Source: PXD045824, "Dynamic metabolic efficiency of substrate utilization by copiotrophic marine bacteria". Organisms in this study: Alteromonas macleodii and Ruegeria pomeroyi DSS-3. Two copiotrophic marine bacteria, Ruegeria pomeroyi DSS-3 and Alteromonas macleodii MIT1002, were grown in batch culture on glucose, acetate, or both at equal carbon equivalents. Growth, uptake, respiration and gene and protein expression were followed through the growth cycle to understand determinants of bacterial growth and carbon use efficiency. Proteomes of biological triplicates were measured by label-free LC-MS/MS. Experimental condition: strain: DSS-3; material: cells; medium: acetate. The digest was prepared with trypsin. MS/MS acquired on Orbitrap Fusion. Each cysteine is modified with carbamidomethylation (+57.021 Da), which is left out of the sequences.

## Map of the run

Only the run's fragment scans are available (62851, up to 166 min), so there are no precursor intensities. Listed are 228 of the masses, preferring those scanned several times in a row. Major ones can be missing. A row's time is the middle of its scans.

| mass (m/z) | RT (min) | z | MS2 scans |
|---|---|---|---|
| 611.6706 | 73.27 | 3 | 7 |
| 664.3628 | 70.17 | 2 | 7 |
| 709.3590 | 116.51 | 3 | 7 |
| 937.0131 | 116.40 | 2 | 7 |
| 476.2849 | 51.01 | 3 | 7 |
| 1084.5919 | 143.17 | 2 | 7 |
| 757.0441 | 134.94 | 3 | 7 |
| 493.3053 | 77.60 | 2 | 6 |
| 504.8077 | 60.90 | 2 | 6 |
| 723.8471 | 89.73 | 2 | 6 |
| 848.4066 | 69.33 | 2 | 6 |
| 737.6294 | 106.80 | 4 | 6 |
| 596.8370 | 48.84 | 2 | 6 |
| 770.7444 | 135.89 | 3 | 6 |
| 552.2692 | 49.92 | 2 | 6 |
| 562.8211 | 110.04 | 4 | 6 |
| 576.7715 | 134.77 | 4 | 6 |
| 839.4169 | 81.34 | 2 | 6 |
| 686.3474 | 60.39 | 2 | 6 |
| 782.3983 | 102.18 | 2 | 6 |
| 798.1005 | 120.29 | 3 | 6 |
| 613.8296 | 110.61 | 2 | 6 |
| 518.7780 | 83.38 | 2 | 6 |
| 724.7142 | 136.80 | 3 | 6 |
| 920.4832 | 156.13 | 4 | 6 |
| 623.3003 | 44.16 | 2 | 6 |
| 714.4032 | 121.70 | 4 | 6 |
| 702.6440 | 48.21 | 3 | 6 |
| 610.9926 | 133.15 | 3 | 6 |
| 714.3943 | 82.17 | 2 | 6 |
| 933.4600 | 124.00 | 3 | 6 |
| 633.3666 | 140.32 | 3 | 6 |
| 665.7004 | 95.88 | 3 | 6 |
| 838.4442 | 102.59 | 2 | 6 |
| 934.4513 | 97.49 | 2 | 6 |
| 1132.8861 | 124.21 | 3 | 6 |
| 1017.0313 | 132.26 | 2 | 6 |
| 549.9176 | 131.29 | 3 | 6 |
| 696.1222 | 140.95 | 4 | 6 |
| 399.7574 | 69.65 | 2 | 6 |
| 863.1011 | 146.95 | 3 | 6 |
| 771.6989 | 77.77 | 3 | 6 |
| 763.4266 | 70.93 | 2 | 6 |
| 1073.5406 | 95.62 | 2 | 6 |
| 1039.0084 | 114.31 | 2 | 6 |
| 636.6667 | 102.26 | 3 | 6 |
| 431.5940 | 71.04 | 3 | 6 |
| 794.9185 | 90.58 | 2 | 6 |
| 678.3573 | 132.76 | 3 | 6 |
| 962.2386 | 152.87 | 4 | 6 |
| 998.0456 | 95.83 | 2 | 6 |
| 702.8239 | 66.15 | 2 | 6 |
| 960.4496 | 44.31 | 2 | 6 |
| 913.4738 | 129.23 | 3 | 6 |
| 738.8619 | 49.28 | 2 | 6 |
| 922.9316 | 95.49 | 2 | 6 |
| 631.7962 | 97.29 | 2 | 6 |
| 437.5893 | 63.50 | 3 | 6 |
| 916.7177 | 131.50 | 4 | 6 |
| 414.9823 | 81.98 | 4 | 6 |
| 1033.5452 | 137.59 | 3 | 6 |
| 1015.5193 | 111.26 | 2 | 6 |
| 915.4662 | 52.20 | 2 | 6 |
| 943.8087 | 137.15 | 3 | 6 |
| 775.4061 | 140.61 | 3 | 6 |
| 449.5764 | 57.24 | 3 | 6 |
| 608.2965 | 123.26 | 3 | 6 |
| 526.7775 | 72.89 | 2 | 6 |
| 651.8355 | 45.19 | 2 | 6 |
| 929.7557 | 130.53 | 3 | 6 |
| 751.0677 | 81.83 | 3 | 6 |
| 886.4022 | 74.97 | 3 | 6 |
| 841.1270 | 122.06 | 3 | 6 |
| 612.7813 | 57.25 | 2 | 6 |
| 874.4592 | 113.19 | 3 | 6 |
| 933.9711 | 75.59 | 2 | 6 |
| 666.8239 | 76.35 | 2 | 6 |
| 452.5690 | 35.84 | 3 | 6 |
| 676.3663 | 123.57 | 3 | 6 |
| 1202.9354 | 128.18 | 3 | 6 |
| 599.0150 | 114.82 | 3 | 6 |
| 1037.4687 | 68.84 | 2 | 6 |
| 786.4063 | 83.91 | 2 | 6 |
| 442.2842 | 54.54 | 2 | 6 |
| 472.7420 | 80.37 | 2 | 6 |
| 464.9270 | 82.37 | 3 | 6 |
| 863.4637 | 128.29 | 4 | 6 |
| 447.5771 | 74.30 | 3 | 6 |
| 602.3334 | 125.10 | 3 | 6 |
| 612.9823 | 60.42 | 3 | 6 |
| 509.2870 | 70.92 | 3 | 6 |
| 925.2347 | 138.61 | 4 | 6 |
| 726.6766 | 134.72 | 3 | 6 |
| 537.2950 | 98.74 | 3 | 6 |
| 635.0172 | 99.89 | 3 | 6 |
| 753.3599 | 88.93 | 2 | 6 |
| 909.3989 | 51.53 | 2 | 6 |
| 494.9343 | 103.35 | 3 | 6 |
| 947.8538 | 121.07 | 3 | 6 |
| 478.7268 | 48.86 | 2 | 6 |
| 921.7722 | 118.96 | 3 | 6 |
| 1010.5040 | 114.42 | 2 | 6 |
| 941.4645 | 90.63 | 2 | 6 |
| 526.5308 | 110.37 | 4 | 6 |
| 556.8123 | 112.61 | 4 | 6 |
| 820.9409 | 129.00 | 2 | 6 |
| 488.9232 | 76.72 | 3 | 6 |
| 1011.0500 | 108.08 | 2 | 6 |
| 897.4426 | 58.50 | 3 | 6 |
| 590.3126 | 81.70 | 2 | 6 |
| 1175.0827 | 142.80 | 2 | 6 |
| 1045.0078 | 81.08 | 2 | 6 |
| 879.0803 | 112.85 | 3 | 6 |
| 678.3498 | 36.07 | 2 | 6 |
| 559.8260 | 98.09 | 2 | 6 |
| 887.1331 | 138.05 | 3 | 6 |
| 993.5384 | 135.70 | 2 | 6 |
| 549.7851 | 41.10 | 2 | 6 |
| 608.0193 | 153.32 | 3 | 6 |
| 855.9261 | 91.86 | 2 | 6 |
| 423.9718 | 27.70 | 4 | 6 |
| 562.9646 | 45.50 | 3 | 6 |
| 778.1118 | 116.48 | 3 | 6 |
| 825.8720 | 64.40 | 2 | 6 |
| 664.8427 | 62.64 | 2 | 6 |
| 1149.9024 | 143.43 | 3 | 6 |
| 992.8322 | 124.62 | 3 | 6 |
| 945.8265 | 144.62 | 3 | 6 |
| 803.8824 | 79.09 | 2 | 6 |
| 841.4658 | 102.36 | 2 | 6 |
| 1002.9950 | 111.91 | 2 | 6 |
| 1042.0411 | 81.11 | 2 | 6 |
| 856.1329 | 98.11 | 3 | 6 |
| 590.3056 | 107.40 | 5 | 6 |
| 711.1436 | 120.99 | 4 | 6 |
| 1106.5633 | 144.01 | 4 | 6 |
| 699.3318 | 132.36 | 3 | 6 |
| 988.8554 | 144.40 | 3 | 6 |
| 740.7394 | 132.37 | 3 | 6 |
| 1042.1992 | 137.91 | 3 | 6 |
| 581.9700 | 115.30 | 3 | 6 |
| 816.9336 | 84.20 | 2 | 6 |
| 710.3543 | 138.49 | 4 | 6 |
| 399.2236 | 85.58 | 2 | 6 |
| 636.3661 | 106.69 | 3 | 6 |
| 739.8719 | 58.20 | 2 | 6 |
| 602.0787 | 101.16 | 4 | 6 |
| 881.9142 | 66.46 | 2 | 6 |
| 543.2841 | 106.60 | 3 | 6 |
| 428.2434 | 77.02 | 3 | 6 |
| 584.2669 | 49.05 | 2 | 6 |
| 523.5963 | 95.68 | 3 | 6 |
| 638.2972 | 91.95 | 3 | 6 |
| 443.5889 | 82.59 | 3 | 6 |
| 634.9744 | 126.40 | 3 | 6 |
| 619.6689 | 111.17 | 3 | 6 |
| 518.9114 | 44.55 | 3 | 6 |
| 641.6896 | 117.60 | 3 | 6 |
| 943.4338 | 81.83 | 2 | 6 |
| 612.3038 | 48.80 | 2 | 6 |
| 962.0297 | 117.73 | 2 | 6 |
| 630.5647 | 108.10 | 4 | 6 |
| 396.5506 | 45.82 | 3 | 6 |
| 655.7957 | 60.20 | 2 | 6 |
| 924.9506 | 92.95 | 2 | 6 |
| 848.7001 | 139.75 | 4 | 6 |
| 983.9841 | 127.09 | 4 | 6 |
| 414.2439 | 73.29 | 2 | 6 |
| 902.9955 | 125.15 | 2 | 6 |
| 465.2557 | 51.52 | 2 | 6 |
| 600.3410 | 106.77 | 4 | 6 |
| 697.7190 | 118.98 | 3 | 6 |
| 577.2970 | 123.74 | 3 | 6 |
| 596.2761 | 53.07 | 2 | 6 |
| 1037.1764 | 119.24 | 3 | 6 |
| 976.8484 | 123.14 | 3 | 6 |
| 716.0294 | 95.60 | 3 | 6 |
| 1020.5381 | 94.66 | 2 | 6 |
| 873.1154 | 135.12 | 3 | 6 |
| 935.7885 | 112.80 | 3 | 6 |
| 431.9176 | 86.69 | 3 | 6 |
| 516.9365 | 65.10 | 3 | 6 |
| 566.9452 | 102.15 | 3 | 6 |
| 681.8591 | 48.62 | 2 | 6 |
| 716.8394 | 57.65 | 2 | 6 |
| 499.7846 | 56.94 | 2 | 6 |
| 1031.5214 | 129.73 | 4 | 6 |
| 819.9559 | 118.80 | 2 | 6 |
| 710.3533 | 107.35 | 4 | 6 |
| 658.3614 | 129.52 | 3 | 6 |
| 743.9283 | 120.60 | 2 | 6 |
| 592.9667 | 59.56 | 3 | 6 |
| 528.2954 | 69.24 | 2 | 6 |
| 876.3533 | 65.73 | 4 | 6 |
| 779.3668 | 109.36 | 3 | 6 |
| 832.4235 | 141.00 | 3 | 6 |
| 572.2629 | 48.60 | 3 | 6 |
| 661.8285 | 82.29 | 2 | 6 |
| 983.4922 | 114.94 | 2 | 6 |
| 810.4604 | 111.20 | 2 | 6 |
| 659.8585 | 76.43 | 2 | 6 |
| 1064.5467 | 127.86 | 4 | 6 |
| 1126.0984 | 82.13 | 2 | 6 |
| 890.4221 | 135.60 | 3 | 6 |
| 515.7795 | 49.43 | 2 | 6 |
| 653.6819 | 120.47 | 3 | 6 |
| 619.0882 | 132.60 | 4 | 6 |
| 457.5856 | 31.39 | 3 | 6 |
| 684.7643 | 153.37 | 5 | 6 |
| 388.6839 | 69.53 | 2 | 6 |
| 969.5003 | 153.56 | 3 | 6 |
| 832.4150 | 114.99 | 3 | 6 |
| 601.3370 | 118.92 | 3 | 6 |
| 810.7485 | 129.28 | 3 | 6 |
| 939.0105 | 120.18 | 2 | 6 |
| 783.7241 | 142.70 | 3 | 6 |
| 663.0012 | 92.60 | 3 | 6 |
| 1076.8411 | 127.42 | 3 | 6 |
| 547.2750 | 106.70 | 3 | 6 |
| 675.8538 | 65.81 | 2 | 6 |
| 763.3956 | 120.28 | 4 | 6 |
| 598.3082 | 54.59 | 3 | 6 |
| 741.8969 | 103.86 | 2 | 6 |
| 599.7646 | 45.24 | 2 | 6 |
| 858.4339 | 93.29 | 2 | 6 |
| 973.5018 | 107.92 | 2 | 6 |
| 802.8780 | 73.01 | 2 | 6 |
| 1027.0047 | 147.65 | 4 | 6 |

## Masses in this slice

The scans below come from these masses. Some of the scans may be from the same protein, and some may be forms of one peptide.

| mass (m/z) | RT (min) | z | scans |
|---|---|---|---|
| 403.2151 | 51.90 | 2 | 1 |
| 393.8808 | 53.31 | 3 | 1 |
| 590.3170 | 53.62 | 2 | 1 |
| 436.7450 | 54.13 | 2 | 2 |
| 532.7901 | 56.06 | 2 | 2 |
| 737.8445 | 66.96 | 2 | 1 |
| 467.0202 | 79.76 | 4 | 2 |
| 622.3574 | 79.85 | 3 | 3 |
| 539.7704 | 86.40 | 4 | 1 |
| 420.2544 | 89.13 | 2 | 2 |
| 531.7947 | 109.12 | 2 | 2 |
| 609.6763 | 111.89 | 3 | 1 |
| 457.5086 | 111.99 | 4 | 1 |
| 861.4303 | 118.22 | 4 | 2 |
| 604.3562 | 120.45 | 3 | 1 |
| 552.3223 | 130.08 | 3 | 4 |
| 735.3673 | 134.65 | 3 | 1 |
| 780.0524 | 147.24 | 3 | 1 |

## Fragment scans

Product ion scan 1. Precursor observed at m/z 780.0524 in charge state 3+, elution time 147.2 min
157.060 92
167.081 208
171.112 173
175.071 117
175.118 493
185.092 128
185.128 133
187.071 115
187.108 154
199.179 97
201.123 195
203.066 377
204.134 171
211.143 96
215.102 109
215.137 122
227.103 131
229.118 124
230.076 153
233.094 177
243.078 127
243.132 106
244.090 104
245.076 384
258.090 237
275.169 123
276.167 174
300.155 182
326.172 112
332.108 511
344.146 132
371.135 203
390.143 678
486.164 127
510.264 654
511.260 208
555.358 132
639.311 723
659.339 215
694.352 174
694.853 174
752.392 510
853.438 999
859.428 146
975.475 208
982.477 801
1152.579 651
Match: SDEVDALLEDVGIETLEYATR (0.90)
Source protein: DUF5655 domain-containing protein (SPO1925, Q5LS46)
Peak annotations:
  175.118 y1
  276.167 y2
  510.264 y4
  639.311 y5
  752.392 y6
  853.438 y7
  982.477 y8
  1152.579 y10
  203.066 b2
  332.108 b3
  175.071 a2
  171.112 int(GI)
  185.128 int(AL)
  187.071 int(DA)
  187.108 int(VD-CO)
  201.123 int(EV-CO)
  215.102 int(VD)
  215.137 int(TL)
  229.118 int(EV)
  243.132 int(LE)
  245.076 int(DE)
  300.155 int(DAL)
  344.146 int(DEV)

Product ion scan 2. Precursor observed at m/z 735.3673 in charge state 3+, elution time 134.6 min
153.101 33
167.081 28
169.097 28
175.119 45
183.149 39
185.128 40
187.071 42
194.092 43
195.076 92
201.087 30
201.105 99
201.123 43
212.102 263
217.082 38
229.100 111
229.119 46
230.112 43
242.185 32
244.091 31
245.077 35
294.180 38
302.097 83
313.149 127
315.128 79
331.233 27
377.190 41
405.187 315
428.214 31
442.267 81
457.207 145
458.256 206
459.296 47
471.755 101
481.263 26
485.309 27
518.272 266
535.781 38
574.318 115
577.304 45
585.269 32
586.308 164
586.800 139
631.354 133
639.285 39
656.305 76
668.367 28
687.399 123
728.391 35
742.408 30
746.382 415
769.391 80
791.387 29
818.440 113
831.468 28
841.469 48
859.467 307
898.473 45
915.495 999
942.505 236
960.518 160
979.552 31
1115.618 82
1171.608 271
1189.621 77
Match: none found

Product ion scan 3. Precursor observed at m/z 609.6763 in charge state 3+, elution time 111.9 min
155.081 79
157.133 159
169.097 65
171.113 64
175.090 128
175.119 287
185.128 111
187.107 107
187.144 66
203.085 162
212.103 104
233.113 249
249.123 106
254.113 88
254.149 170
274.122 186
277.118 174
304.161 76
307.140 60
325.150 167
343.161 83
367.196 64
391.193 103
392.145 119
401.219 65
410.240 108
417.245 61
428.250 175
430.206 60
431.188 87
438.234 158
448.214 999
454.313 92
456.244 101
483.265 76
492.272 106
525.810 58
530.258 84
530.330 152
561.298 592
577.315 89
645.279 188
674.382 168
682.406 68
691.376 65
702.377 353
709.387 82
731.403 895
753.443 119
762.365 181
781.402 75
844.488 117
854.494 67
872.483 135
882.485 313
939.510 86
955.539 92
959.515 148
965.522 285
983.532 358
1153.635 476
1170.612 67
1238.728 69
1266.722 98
Match: ALIRPMAETLGLLGSER (0.99)
Source protein: Anthranilate phosphoribosyltransferase (trpD, Q5LRH8)
Peak annotations:
  175.119 y1
  304.161 y2
  391.193 y3
  448.214 y4
  561.298 y5
  674.382 y6
  731.403 y7
  844.488 y8
  185.128 b2
  454.313 b4
  682.406 b6
  753.443 b7
  882.485 b8
  983.532 b9
  492.272 b9 2+
  1153.635 b11
  1266.722 b12
  430.206 y4-H2O
  431.188 y4-NH3
  965.522 b9-H2O
  483.265 b9-H2O 2+
  157.133 a2
  854.494 a8
  955.539 a9
  1238.728 a12
  171.113 int(LG)
Another precursor seems to contribute: MAALGVNPNSGLGDLLER (3+), giving b2 203.085, b3 274.122, y3 417.245, y4 530.330, y6 702.377, y8 872.483, y9 959.515, y11 1170.612

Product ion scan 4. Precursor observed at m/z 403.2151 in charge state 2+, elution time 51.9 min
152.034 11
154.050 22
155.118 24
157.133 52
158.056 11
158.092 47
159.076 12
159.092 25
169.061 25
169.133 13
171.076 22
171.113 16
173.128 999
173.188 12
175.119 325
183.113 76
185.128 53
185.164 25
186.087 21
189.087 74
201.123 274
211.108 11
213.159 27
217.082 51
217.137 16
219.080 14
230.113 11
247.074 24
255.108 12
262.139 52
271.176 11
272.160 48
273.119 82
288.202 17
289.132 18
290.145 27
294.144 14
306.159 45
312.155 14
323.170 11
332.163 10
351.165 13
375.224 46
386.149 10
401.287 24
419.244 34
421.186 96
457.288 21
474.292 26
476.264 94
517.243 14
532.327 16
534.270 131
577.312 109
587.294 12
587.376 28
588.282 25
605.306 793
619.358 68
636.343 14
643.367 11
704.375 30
Match: TVALMDR (0.99)
Source protein: DUF5655 domain-containing protein (SPO1925, Q5LS46)
Peak annotations:
  175.119 y1
  290.145 y2
  421.186 y3
  534.270 y4
  605.306 y5
  704.375 y6
  201.123 b2
  272.160 b3
  158.092 y1-NH3
  273.119 y2-NH3
  517.243 y4-NH3
  587.294 y5-H2O
  588.282 y5-NH3
  183.113 b2-H2O
  173.128 a2
  157.133 int(AL-CO)
  171.113 int(VA)
  185.128 int(AL)
  219.080 int(MD-CO)
  247.074 int(MD)

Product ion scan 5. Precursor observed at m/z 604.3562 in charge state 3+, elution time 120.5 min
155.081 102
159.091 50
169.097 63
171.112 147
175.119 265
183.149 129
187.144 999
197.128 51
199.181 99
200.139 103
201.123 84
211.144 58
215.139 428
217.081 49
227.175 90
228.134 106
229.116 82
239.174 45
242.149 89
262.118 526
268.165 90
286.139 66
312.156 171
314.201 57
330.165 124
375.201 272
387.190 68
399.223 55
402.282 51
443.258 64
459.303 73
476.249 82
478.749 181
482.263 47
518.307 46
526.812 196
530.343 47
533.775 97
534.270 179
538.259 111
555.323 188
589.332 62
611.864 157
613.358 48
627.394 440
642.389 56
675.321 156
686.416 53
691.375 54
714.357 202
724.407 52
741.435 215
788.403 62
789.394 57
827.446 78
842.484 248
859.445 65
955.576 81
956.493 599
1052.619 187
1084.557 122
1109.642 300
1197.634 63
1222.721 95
Match: TIFNILGPLTNPAGVKR (0.99)
Source protein: Anthranilate phosphoribosyltransferase (trpD, Q5LRH8)
Peak annotations:
  175.119 y1
  402.282 y3
  459.303 y4
  530.343 y5
  627.394 y6
  314.201 y6 2+
  741.435 y7
  842.484 y8
  955.576 y9
  1052.619 y10
  526.812 y10 2+
  1109.642 y11
  555.323 y11 2+
  1222.721 y12
  611.864 y12 2+
  215.139 b2
  476.249 b4
  589.332 b5
  724.407 y7-NH3
  197.128 b2-H2O
  187.144 a2
  155.081 int(GP)
  169.097 int(PA)
  183.149 int(PL-CO)
  199.181 int(IL-CO)
  200.139 int(NI-CO)
  211.144 int(PL)
  227.175 int(IL)
  228.134 int(NI)
  262.118 int(FN)
  268.165 int(LGP)
  375.201 int(IFN)
Another precursor seems to contribute: LGLDTLLQPAIHYAER (3+), giving b2 171.112, b4 399.223, y4 538.259, b6 613.358, y5 675.321, y6 788.403, y7 859.445, y8 956.493, y9 1084.557, y10 1197.634

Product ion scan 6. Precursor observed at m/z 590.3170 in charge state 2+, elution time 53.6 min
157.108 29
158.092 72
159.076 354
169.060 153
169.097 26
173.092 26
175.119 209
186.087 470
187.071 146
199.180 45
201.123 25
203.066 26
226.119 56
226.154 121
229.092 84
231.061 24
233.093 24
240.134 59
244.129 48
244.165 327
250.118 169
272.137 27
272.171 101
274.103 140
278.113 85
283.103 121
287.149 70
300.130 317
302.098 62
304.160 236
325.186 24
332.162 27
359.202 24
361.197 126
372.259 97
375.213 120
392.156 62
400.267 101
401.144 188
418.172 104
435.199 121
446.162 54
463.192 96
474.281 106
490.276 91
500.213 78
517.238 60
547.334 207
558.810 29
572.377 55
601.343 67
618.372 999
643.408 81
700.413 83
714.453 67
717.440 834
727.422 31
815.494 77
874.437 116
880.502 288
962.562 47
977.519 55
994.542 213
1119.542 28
Match: ANNYVAFRPK (0.99)
Source protein: DUF5655 domain-containing protein (SPO1925, Q5LS46)
Peak annotations:
  244.165 y2
  400.267 y3
  547.334 y4
  618.372 y5
  717.440 y6
  880.502 y7
  994.542 y8
  186.087 b2
  300.130 b3
  463.192 b4
  226.154 y2-H2O
  601.343 y5-NH3
  700.413 y6-NH3
  977.519 y8-NH3
  169.060 b2-NH3
  283.103 b3-NH3
  446.162 b4-NH3
  158.092 a2
  272.137 a3
  435.199 a4
  229.092 int(NN)
  250.118 int(NY-CO)
  278.113 int(NY)
  375.213 int(AFR)
  392.156 int(NNY)
  474.281 int(VAFR)
Another precursor seems to contribute: SADADDSGSFTAATVKPK (3+), giving b2 159.076, b3 274.103, y3 372.259, y5 572.377, y6 643.408, y7 714.453, y8 815.494, y9 962.562

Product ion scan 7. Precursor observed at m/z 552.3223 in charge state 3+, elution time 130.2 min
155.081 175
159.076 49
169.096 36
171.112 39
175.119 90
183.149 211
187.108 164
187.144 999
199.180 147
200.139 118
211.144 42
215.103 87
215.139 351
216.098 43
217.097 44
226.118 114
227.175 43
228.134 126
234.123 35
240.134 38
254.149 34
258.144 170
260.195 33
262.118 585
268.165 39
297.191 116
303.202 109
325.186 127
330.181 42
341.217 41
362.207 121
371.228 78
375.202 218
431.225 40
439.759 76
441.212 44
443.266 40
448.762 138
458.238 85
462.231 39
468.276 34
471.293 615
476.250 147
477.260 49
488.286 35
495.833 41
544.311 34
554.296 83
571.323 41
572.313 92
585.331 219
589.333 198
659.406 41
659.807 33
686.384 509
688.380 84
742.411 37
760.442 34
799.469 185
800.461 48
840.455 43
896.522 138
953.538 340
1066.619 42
Compared with scan 5, the neutral mass is about 156.10 Da lighter. Shared peaks include scan 5's b2, b4 and b5. Moved by the same mass: that scan's y4 to 303.202 (y3 here), y6 to 471.293 (y5 here), y7 to 585.331 (y6 here), y8 to 686.384 (y7 here), y9 to 799.469 (y8 here).
Match: TIFNILGPLTNPAGVK (0.99)
Source protein: Anthranilate phosphoribosyltransferase (trpD, Q5LRH8)
Peak annotations:
  303.202 y3
  471.293 y5
  585.331 y6
  686.384 y7
  799.469 y8
  896.522 y9
  448.762 y9 2+
  953.538 y10
  1066.619 y11
  215.139 b2
  362.207 b3
  476.250 b4
  589.333 b5
  439.759 y9-H2O 2+
  458.238 b4-H2O
  571.323 b5-H2O
  572.313 b5-NH3
  742.411 b7-NH3
  187.144 a2
  155.081 int(GP)
  169.096 int(PA)
  171.112 int(LG)
  183.149 int(PL-CO)
  199.180 int(IL-CO)
  200.139 int(NI-CO)
  211.144 int(PL)
  216.098 int(TN)
  226.118 int(PAG)
  227.175 int(IL)
  228.134 int(NI)
  234.123 int(FN-CO)
  262.118 int(FN)
  268.165 int(LGP)
  325.186 int(PAGV)
  341.217 int(NIL)
  375.202 int(IFN)
  488.286 int(IFNI)

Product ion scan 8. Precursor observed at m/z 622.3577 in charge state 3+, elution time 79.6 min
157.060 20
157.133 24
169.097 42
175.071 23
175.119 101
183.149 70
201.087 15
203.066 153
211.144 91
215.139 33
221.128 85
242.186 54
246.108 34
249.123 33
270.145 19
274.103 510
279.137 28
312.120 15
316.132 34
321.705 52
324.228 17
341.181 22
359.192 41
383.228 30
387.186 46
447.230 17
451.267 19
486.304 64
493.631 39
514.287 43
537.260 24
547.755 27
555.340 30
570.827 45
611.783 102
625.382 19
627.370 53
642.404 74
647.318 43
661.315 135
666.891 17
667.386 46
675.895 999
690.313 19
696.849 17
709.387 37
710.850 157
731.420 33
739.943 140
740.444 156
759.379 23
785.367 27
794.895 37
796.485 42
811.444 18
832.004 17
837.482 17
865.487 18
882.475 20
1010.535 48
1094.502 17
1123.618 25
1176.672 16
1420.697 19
Match: SDALKPLIGAAADRPLTR (0.99)
Source protein: Anthranilate phosphoribosyltransferase (trpD, Q5LRH8)
Peak annotations:
  175.119 y1
  486.304 y4
  642.404 y5
  321.705 y5 2+
  514.287 y10 2+
  570.827 y11 2+
  627.370 y12 2+
  675.895 y13 2+
  739.943 y14 2+
  796.485 y15 2+
  832.004 y16 2+
  203.066 b2
  274.103 b3
  387.186 b4
  625.382 y5-NH3
  811.444 y7-NH3
  882.475 y8-NH3
  1010.535 y10-NH3
  1123.618 y11-NH3
  666.891 y13-H2O 2+
  667.386 y13-NH3 2+
  175.071 a2
  246.108 a3
  359.192 a4
  183.149 int(PL-CO)
  211.144 int(PL)
  215.139 int(LT)
  242.186 int(LK)
  324.228 int(PLI)
  740.444 y14 2+ isotope
Another precursor seems to contribute: TFADGHRPPDQVVPAM[Oxidation]L (3+), giving b2 249.123, y2 279.137, y4 447.230, b7 785.367, b10 1094.502, b13 1420.697

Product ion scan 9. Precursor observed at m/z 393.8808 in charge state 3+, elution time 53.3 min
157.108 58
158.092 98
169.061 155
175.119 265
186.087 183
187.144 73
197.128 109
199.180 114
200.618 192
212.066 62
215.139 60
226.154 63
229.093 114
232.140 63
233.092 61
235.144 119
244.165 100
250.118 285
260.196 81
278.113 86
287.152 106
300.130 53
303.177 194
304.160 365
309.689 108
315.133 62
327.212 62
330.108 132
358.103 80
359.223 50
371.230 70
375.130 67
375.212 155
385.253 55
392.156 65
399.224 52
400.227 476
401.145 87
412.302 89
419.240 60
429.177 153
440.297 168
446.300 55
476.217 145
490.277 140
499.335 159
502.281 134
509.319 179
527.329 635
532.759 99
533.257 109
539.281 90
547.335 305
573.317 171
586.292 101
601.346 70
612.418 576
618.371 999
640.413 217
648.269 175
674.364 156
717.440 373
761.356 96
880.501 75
Same neutral mass as scan 6, at another charge and at about the same time. Shared peaks include scan 6's b2, b3, y2, y4, y5, y6 and y7.
Match: ANNYVAFRPK (0.99)
Source protein: DUF5655 domain-containing protein (SPO1925, Q5LS46)
Peak annotations:
  244.165 y2
  547.335 y4
  618.371 y5
  309.689 y5 2+
  717.440 y6
  359.223 y6 2+
  880.501 y7
  186.087 b2
  300.130 b3
  226.154 y2-H2O
  601.346 y5-NH3
  169.061 b2-NH3
  158.092 a2
  375.212 int(AFR)
  392.156 int(NNY)
Another precursor seems to contribute: RLGLSIK (2+), giving y2 260.196, b3 327.212, b4 440.297, b5 527.329, b6 640.413

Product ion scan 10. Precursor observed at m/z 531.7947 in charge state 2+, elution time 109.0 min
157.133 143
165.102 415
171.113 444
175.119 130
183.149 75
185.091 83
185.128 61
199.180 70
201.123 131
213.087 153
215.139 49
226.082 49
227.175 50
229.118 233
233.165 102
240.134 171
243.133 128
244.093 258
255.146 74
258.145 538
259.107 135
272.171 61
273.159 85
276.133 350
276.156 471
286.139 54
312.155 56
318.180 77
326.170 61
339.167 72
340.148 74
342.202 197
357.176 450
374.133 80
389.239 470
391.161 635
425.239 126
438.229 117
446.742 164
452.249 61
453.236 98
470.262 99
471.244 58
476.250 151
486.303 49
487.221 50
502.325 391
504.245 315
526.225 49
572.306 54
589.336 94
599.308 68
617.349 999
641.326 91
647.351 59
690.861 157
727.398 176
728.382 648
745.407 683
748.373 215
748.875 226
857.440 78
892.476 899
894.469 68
Match: GLFQDLIEK (0.99)
Source protein: DUF5655 domain-containing protein (SPO1925, Q5LS46)
Peak annotations:
  276.156 y2
  389.239 y3
  502.325 y4
  617.349 y5
  745.407 y6
  892.476 y7
  446.742 y7 2+
  171.113 b2
  318.180 b3
  258.145 y2-H2O
  727.398 y6-H2O
  728.382 y6-NH3
  438.229 y7-NH3 2+
  199.180 int(LI-CO)
  201.123 int(DL-CO)
  215.139 int(IE-CO)
  227.175 int(LI)
  229.118 int(DL)
  243.133 int(IE)
  244.093 int(QD)
  276.133 int(FQ)
  342.202 int(DLI)
  357.176 int(QDL)
  391.161 int(FQD)
  470.262 int(QDLI)
  471.244 int(DLIE)
  504.245 int(LFQD)

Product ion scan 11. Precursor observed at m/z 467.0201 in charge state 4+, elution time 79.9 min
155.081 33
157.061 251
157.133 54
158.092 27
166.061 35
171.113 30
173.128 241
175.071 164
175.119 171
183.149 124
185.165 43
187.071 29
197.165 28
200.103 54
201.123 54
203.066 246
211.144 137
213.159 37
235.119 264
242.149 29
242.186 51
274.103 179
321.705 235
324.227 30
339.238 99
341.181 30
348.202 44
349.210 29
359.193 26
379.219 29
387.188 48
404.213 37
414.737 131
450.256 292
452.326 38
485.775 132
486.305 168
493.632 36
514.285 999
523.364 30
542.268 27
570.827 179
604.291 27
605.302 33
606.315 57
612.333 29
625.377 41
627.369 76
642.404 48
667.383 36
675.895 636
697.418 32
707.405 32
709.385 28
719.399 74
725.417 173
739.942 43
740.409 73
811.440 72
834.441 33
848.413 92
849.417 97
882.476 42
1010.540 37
The same neutral mass as scan 8, in a different charge state and at about the same time. The peaks in common include that scan's y4, y5, y5 2+, y10 2+, y11 2+, y12 2+, y13 2+ and y14 2+.
Match: SDALKPLIGAAADRPLTR (0.99)
Source protein: Anthranilate phosphoribosyltransferase (trpD, Q5LRH8)
Peak annotations:
  175.119 y1
  486.305 y4
  642.404 y5
  321.705 y5 2+
  379.219 y6 2+
  414.737 y7 2+
  450.256 y8 2+
  485.775 y9 2+
  514.285 y10 2+
  570.827 y11 2+
  627.369 y12 2+
  675.895 y13 2+
  739.942 y14 2+
  493.632 y14 3+
  203.066 b2
  274.103 b3
  387.188 b4
  612.333 b6
  725.417 b7
  158.092 y1-NH3
  625.377 y5-NH3
  740.409 y6-NH3
  811.440 y7-NH3
  882.476 y8-NH3
  1010.540 y10-NH3
  667.383 y13-NH3 2+
  707.405 b7-H2O
  175.071 a2
  359.193 a4
  171.113 int(IG)
  183.149 int(PL-CO)
  187.071 int(DA)
  200.103 int(GAA)
  211.144 int(PL)
  242.149 int(IGA)
  242.186 int(LK)
  324.227 int(PLI)
  339.238 int(LKP)
  452.326 int(LKPL)

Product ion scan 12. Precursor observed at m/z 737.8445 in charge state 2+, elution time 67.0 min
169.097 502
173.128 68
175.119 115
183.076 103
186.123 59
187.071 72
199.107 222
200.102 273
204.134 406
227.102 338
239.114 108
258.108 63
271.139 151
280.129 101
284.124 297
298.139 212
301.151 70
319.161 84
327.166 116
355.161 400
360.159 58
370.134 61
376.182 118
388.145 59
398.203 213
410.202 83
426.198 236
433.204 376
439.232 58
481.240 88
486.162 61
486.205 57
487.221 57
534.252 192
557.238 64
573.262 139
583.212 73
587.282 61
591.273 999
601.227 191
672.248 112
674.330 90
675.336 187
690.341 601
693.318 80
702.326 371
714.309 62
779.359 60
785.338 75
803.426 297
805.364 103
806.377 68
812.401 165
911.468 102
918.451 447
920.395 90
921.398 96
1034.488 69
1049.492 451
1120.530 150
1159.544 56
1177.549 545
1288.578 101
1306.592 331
Match: APEGAMDIVGTGGDGK (0.99)
Source protein: Anthranilate phosphoribosyltransferase (trpD, Q5LRH8)
Peak annotations:
  204.134 y2
  319.161 y3
  376.182 y4
  433.204 y5
  534.252 y6
  591.273 y7
  690.341 y8
  803.426 y9
  918.451 y10
  1049.492 y11
  1120.530 y12
  1177.549 y13
  1306.592 y14
  702.326 y15 2+
  169.097 b2
  298.139 b3
  355.161 b4
  426.198 b5
  557.238 b6
  186.123 y2-H2O
  301.151 y3-H2O
  573.262 y7-H2O
  1159.544 y13-H2O
  1288.578 y14-H2O
  693.318 y15-H2O 2+
  280.129 b3-H2O
  327.166 a4
  398.203 a5
  187.071 int(EG)
  199.107 int(PE-CO)
  227.102 int(PE)
  258.108 int(EGA)
  284.124 int(PEG)
  360.159 int(MDI)
  601.227 int(PEGAMD)
Another precursor seems to contribute: TVTHIDMPMSPSR (2+), giving y1 175.119, b4 439.232, y6 674.330, y7 805.364, y8 920.395

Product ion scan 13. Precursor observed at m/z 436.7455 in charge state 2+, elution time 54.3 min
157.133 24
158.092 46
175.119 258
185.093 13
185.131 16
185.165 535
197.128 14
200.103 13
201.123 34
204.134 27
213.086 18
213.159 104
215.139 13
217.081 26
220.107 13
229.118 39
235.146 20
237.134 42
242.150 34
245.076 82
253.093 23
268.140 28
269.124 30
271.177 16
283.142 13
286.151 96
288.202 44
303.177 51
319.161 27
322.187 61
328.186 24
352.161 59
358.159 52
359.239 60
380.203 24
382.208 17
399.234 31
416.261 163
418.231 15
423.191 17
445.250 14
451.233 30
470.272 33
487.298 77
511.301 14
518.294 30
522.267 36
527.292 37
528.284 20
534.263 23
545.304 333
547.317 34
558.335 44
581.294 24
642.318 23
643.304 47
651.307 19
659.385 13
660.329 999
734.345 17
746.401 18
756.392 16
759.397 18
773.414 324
Match: VLDELQR (0.98)
Source protein: DUF5655 domain-containing protein (SPO1925, Q5LS46)
Peak annotations:
  175.119 y1
  303.177 y2
  416.261 y3
  545.304 y4
  660.329 y5
  773.414 y6
  213.159 b2
  328.186 b3
  158.092 y1-NH3
  286.151 y2-NH3
  399.234 y3-NH3
  527.292 y4-H2O
  642.318 y5-H2O
  643.304 y5-NH3
  756.392 y6-NH3
  185.165 a2
  201.123 int(LD-CO)
  217.081 int(DE-CO)
  229.118 int(LD)
  242.150 int(LQ)
  245.076 int(DE)
  358.159 int(LDE)

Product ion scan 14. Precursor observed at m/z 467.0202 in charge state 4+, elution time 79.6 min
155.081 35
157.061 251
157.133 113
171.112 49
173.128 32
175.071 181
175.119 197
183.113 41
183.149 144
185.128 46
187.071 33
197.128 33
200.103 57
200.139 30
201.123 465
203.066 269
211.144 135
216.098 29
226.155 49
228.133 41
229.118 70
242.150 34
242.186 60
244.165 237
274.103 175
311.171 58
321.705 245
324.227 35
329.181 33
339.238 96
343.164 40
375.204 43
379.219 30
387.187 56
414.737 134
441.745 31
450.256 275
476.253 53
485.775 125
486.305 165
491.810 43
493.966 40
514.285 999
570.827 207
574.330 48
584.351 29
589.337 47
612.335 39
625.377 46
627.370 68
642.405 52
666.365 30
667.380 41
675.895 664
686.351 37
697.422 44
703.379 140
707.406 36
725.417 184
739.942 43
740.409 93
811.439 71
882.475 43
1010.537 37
The same precursor as scan 11 and at about the same time. The peaks in common include that scan's y7 2+, y8 2+, y9 2+, y10 2+, y11 2+, y12 2+, y13 2+ and y14 2+.
Match: SDALKPLIGAAADRPLTR (0.99)
Source protein: Anthranilate phosphoribosyltransferase (trpD, Q5LRH8)
Peak annotations:
  175.119 y1
  486.305 y4
  642.405 y5
  321.705 y5 2+
  379.219 y6 2+
  414.737 y7 2+
  450.256 y8 2+
  485.775 y9 2+
  514.285 y10 2+
  570.827 y11 2+
  627.370 y12 2+
  675.895 y13 2+
  739.942 y14 2+
  203.066 b2
  274.103 b3
  387.187 b4
  612.335 b6
  725.417 b7
  625.377 y5-NH3
  740.409 y6-NH3
  811.439 y7-NH3
  882.475 y8-NH3
  441.745 y8-NH3 2+
  1010.537 y10-NH3
  667.380 y13-NH3 2+
  707.406 b7-H2O
  175.071 a2
  697.422 a7
  157.133 int(AL-CO)
  171.112 int(IG)
  183.149 int(PL-CO)
  185.128 int(AL)
  187.071 int(DA)
  200.103 int(GAA)
  211.144 int(PL)
  226.155 int(KP)
  242.150 int(IGA)
  242.186 int(LK)
  324.227 int(PLI)
  339.238 int(LKP)
Another precursor seems to contribute: DLNLTMPK (2+), giving b2 229.118, y2 244.165, b3 343.164, y3 375.204, y4 476.253, y5 589.337, y6 703.379

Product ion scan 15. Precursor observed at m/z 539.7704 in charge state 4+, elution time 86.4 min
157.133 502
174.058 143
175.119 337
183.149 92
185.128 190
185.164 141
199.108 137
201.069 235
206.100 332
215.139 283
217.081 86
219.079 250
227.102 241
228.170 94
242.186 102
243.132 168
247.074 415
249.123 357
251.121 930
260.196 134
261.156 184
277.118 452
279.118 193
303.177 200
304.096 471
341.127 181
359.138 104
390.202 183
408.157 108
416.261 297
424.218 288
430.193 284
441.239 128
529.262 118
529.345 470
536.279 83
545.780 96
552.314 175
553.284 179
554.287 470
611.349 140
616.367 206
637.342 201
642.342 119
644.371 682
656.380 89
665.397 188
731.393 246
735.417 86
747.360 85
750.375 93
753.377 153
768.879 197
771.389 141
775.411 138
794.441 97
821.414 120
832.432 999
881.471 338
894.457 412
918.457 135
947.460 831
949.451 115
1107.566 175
Match: MFELVKEGDPESELKYNK (0.99)
Source protein: DUF5655 domain-containing protein (SPO1925, Q5LS46)
Peak annotations:
  261.156 y2
  424.218 y3
  552.314 y4
  665.397 y5
  794.441 y6
  881.471 y7
  441.239 y7 2+
  1107.566 y9
  554.287 y9 2+
  768.879 y13 2+
  279.118 b2
  408.157 b3
  251.121 a2
  390.202 int(FEL)
  430.193 int(KEGD)
Another precursor seems to contribute: MDGMDLLQR (2+), giving y1 175.119, b2 247.074, y2 303.177, b3 304.096, y3 416.261, y4 529.345, y5 644.371, y6 775.411, y7 832.432, y8 947.460

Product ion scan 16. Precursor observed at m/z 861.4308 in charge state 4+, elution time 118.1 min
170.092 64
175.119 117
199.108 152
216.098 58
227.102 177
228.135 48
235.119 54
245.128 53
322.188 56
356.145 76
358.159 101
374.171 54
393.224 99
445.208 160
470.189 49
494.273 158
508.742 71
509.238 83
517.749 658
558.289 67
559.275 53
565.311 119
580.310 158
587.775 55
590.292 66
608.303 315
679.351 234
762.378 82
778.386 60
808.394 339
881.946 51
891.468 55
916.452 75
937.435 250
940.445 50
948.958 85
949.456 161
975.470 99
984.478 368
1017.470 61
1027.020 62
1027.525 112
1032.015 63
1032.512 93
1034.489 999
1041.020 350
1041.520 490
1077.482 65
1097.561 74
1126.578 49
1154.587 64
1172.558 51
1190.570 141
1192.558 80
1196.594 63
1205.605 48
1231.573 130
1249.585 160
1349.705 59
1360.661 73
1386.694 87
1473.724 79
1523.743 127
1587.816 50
Match: EVELHPEDAGLPVHPFEAIIGGTPEENATAFR (0.99)
Source protein: Anthranilate phosphoribosyltransferase (trpD, Q5LRH8)
Peak annotations:
  175.119 y1
  322.188 y2
  393.224 y3
  494.273 y4
  565.311 y5
  679.351 y6
  808.394 y7
  937.435 y8
  1034.489 y9
  517.749 y9 2+
  1192.558 y11
  1249.585 y12
  358.159 b3
  608.303 b5
  1077.482 b10
  1190.570 b11
  1386.694 b13
  1523.743 b14
  762.378 b14 2+
  948.958 b17 2+
  984.478 b18 2+
  1041.020 b19 2+
  1097.561 b20 2+
  1154.587 b22 2+
  1017.470 y9-NH3
  508.742 y9-H2O 2+
  509.238 y9-NH3 2+
  587.775 y11-H2O 2+
  1231.573 y12-H2O
  1360.661 y26-H2O 2+
  590.292 b5-H2O
  1172.558 b11-H2O
  975.470 b18-H2O 2+
  1032.015 b19-H2O 2+
  580.310 a5
  199.108 int(TP)
  216.098 int(GGT)
  227.102 int(PE)
  228.135 int(IGG)
  235.119 int(HP)
  245.128 int(PF)
  356.145 int(PEE)
  374.171 int(PFE)
  445.208 int(PFEA)
  470.189 int(PEEN)
  558.289 int(PFEAI)
  949.456 b17 2+ isotope
  1032.512 b19-H2O 2+ isotope
  1041.520 b19 2+ isotope

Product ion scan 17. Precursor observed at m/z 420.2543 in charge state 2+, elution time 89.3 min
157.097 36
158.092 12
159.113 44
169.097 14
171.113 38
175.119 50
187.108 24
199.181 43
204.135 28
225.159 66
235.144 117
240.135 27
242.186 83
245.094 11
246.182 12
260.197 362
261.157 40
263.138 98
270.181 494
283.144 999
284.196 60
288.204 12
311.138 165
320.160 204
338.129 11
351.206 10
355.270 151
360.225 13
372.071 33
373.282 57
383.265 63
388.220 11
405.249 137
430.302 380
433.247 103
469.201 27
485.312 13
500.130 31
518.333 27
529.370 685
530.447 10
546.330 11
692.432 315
Match: FYVGLIK (0.99)
Source protein: DUF5655 domain-containing protein (SPO1925, Q5LS46)
Peak annotations:
  260.197 y2
  373.282 y3
  430.302 y4
  529.370 y5
  692.432 y6
  311.138 b2
  242.186 y2-H2O
  355.270 y3-H2O
  283.144 a2
  157.097 int(VG)
  171.113 int(GL)
  235.144 int(YV-CO)
  263.138 int(YV)
  270.181 int(VGL)
  284.196 int(GLI)
  320.160 int(YVG)
  383.265 int(VGLI)
  433.247 int(YVGL)

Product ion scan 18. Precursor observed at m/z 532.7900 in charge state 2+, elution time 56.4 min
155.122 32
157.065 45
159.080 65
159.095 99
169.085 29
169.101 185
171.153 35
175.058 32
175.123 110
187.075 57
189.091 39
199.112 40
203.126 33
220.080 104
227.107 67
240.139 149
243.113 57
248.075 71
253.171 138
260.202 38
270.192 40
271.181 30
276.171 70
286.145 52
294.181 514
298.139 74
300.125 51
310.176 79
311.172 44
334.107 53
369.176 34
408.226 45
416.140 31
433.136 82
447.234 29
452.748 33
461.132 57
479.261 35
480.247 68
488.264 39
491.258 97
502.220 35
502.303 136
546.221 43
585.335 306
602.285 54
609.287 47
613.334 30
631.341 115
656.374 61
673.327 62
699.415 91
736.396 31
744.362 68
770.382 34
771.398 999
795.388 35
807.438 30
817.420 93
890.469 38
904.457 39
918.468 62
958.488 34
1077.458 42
Match: IRVTDADFK (0.99)
Source protein: DUF5655 domain-containing protein (SPO1925, Q5LS46)
Peak annotations:
  294.181 y2
  480.247 y4
  298.139 y5 2+
  795.388 y7
  270.192 b2
  585.335 b5
  656.374 b6
  771.398 b7
  918.468 b8
  276.171 y2-H2O
  890.469 a8

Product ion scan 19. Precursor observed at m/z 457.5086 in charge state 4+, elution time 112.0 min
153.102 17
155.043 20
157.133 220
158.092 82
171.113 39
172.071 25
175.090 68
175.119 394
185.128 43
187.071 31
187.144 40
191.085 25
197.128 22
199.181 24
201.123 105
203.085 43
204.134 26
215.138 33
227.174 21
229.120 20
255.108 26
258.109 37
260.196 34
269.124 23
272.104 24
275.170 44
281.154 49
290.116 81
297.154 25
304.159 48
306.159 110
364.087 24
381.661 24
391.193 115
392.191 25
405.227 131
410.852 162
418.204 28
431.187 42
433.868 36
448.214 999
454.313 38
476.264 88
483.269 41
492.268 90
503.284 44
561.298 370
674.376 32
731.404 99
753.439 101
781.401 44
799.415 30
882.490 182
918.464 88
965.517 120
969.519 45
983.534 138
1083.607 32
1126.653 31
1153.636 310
Same neutral mass as scan 3, in a different charge state and at about the same time. Shared peaks include that scan's b11, y1, y2, y3, y4, y5, y6 and y7.
Match: ALIRPMAETLGLLGSER (0.99)
Source protein: Anthranilate phosphoribosyltransferase (trpD, Q5LRH8)
Peak annotations:
  175.119 y1
  304.159 y2
  391.193 y3
  448.214 y4
  561.298 y5
  281.154 y5 2+
  674.376 y6
  731.404 y7
  185.128 b2
  454.313 b4
  753.439 b7
  882.490 b8
  983.534 b9
  492.268 b9 2+
  1153.636 b11
  158.092 y1-NH3
  431.187 y4-NH3
  965.517 b9-H2O
  483.269 b9-H2O 2+
  157.133 a2
  171.113 int(LG)
  175.090 int(MA-CO)
  187.144 int(TL-CO)
  197.128 int(TL-H2O)
  199.181 int(LI-CO)
  203.085 int(MA)
  215.138 int(TL)
  227.174 int(LI)

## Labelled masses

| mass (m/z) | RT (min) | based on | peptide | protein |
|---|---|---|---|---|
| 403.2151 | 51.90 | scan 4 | TVALMDR | DUF5655 domain-containing protein (Q5LS46) |
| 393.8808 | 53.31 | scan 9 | ANNYVAFRPK | DUF5655 domain-containing protein (Q5LS46) |
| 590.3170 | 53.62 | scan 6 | ANNYVAFRPK | DUF5655 domain-containing protein (Q5LS46) |
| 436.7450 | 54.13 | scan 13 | VLDELQR | DUF5655 domain-containing protein (Q5LS46) |
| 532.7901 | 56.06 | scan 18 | IRVTDADFK | DUF5655 domain-containing protein (Q5LS46) |
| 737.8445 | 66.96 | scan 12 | APEGAMDIVGTGGDGK | trpD |
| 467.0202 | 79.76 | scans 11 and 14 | SDALKPLIGAAADRPLTR | trpD |
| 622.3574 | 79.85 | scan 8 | SDALKPLIGAAADRPLTR | trpD |
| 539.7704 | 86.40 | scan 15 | MFELVKEGDPESELKYNK | DUF5655 domain-containing protein (Q5LS46) |
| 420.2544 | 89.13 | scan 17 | FYVGLIK | DUF5655 domain-containing protein (Q5LS46) |
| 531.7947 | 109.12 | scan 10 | GLFQDLIEK | DUF5655 domain-containing protein (Q5LS46) |
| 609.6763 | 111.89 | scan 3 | ALIRPMAETLGLLGSER | trpD |
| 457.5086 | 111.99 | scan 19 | ALIRPMAETLGLLGSER | trpD |
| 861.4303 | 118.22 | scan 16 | EVELHPEDAGLPVHPFEAIIGGTPEENATAFR | trpD |
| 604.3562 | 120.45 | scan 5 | TIFNILGPLTNPAGVKR | trpD |
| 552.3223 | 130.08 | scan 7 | TIFNILGPLTNPAGVK | trpD |
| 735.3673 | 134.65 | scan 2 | not assigned | - |
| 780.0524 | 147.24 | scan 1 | SDEVDALLEDVGIETLEYATR | DUF5655 domain-containing protein (Q5LS46) |

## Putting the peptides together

- Scans 1, 4, 6, 9, 10, 13, 15, 17 and 18: 8 peptides of DUF5655 domain-containing protein (SPO1925, Q5LS46). These scans cover residues 147-153, 181-212, 216-225, 238-258, 264-272 and 276-284 of its 291 residues.
- Scans 3, 5, 7, 8, 11, 12, 14, 16 and 19: 6 peptides of Anthranilate phosphoribosyltransferase (trpD, Q5LRH8). These scans cover residues 2-19, 72-87, 174-190, 199-215 and 246-277 of its 339 residues.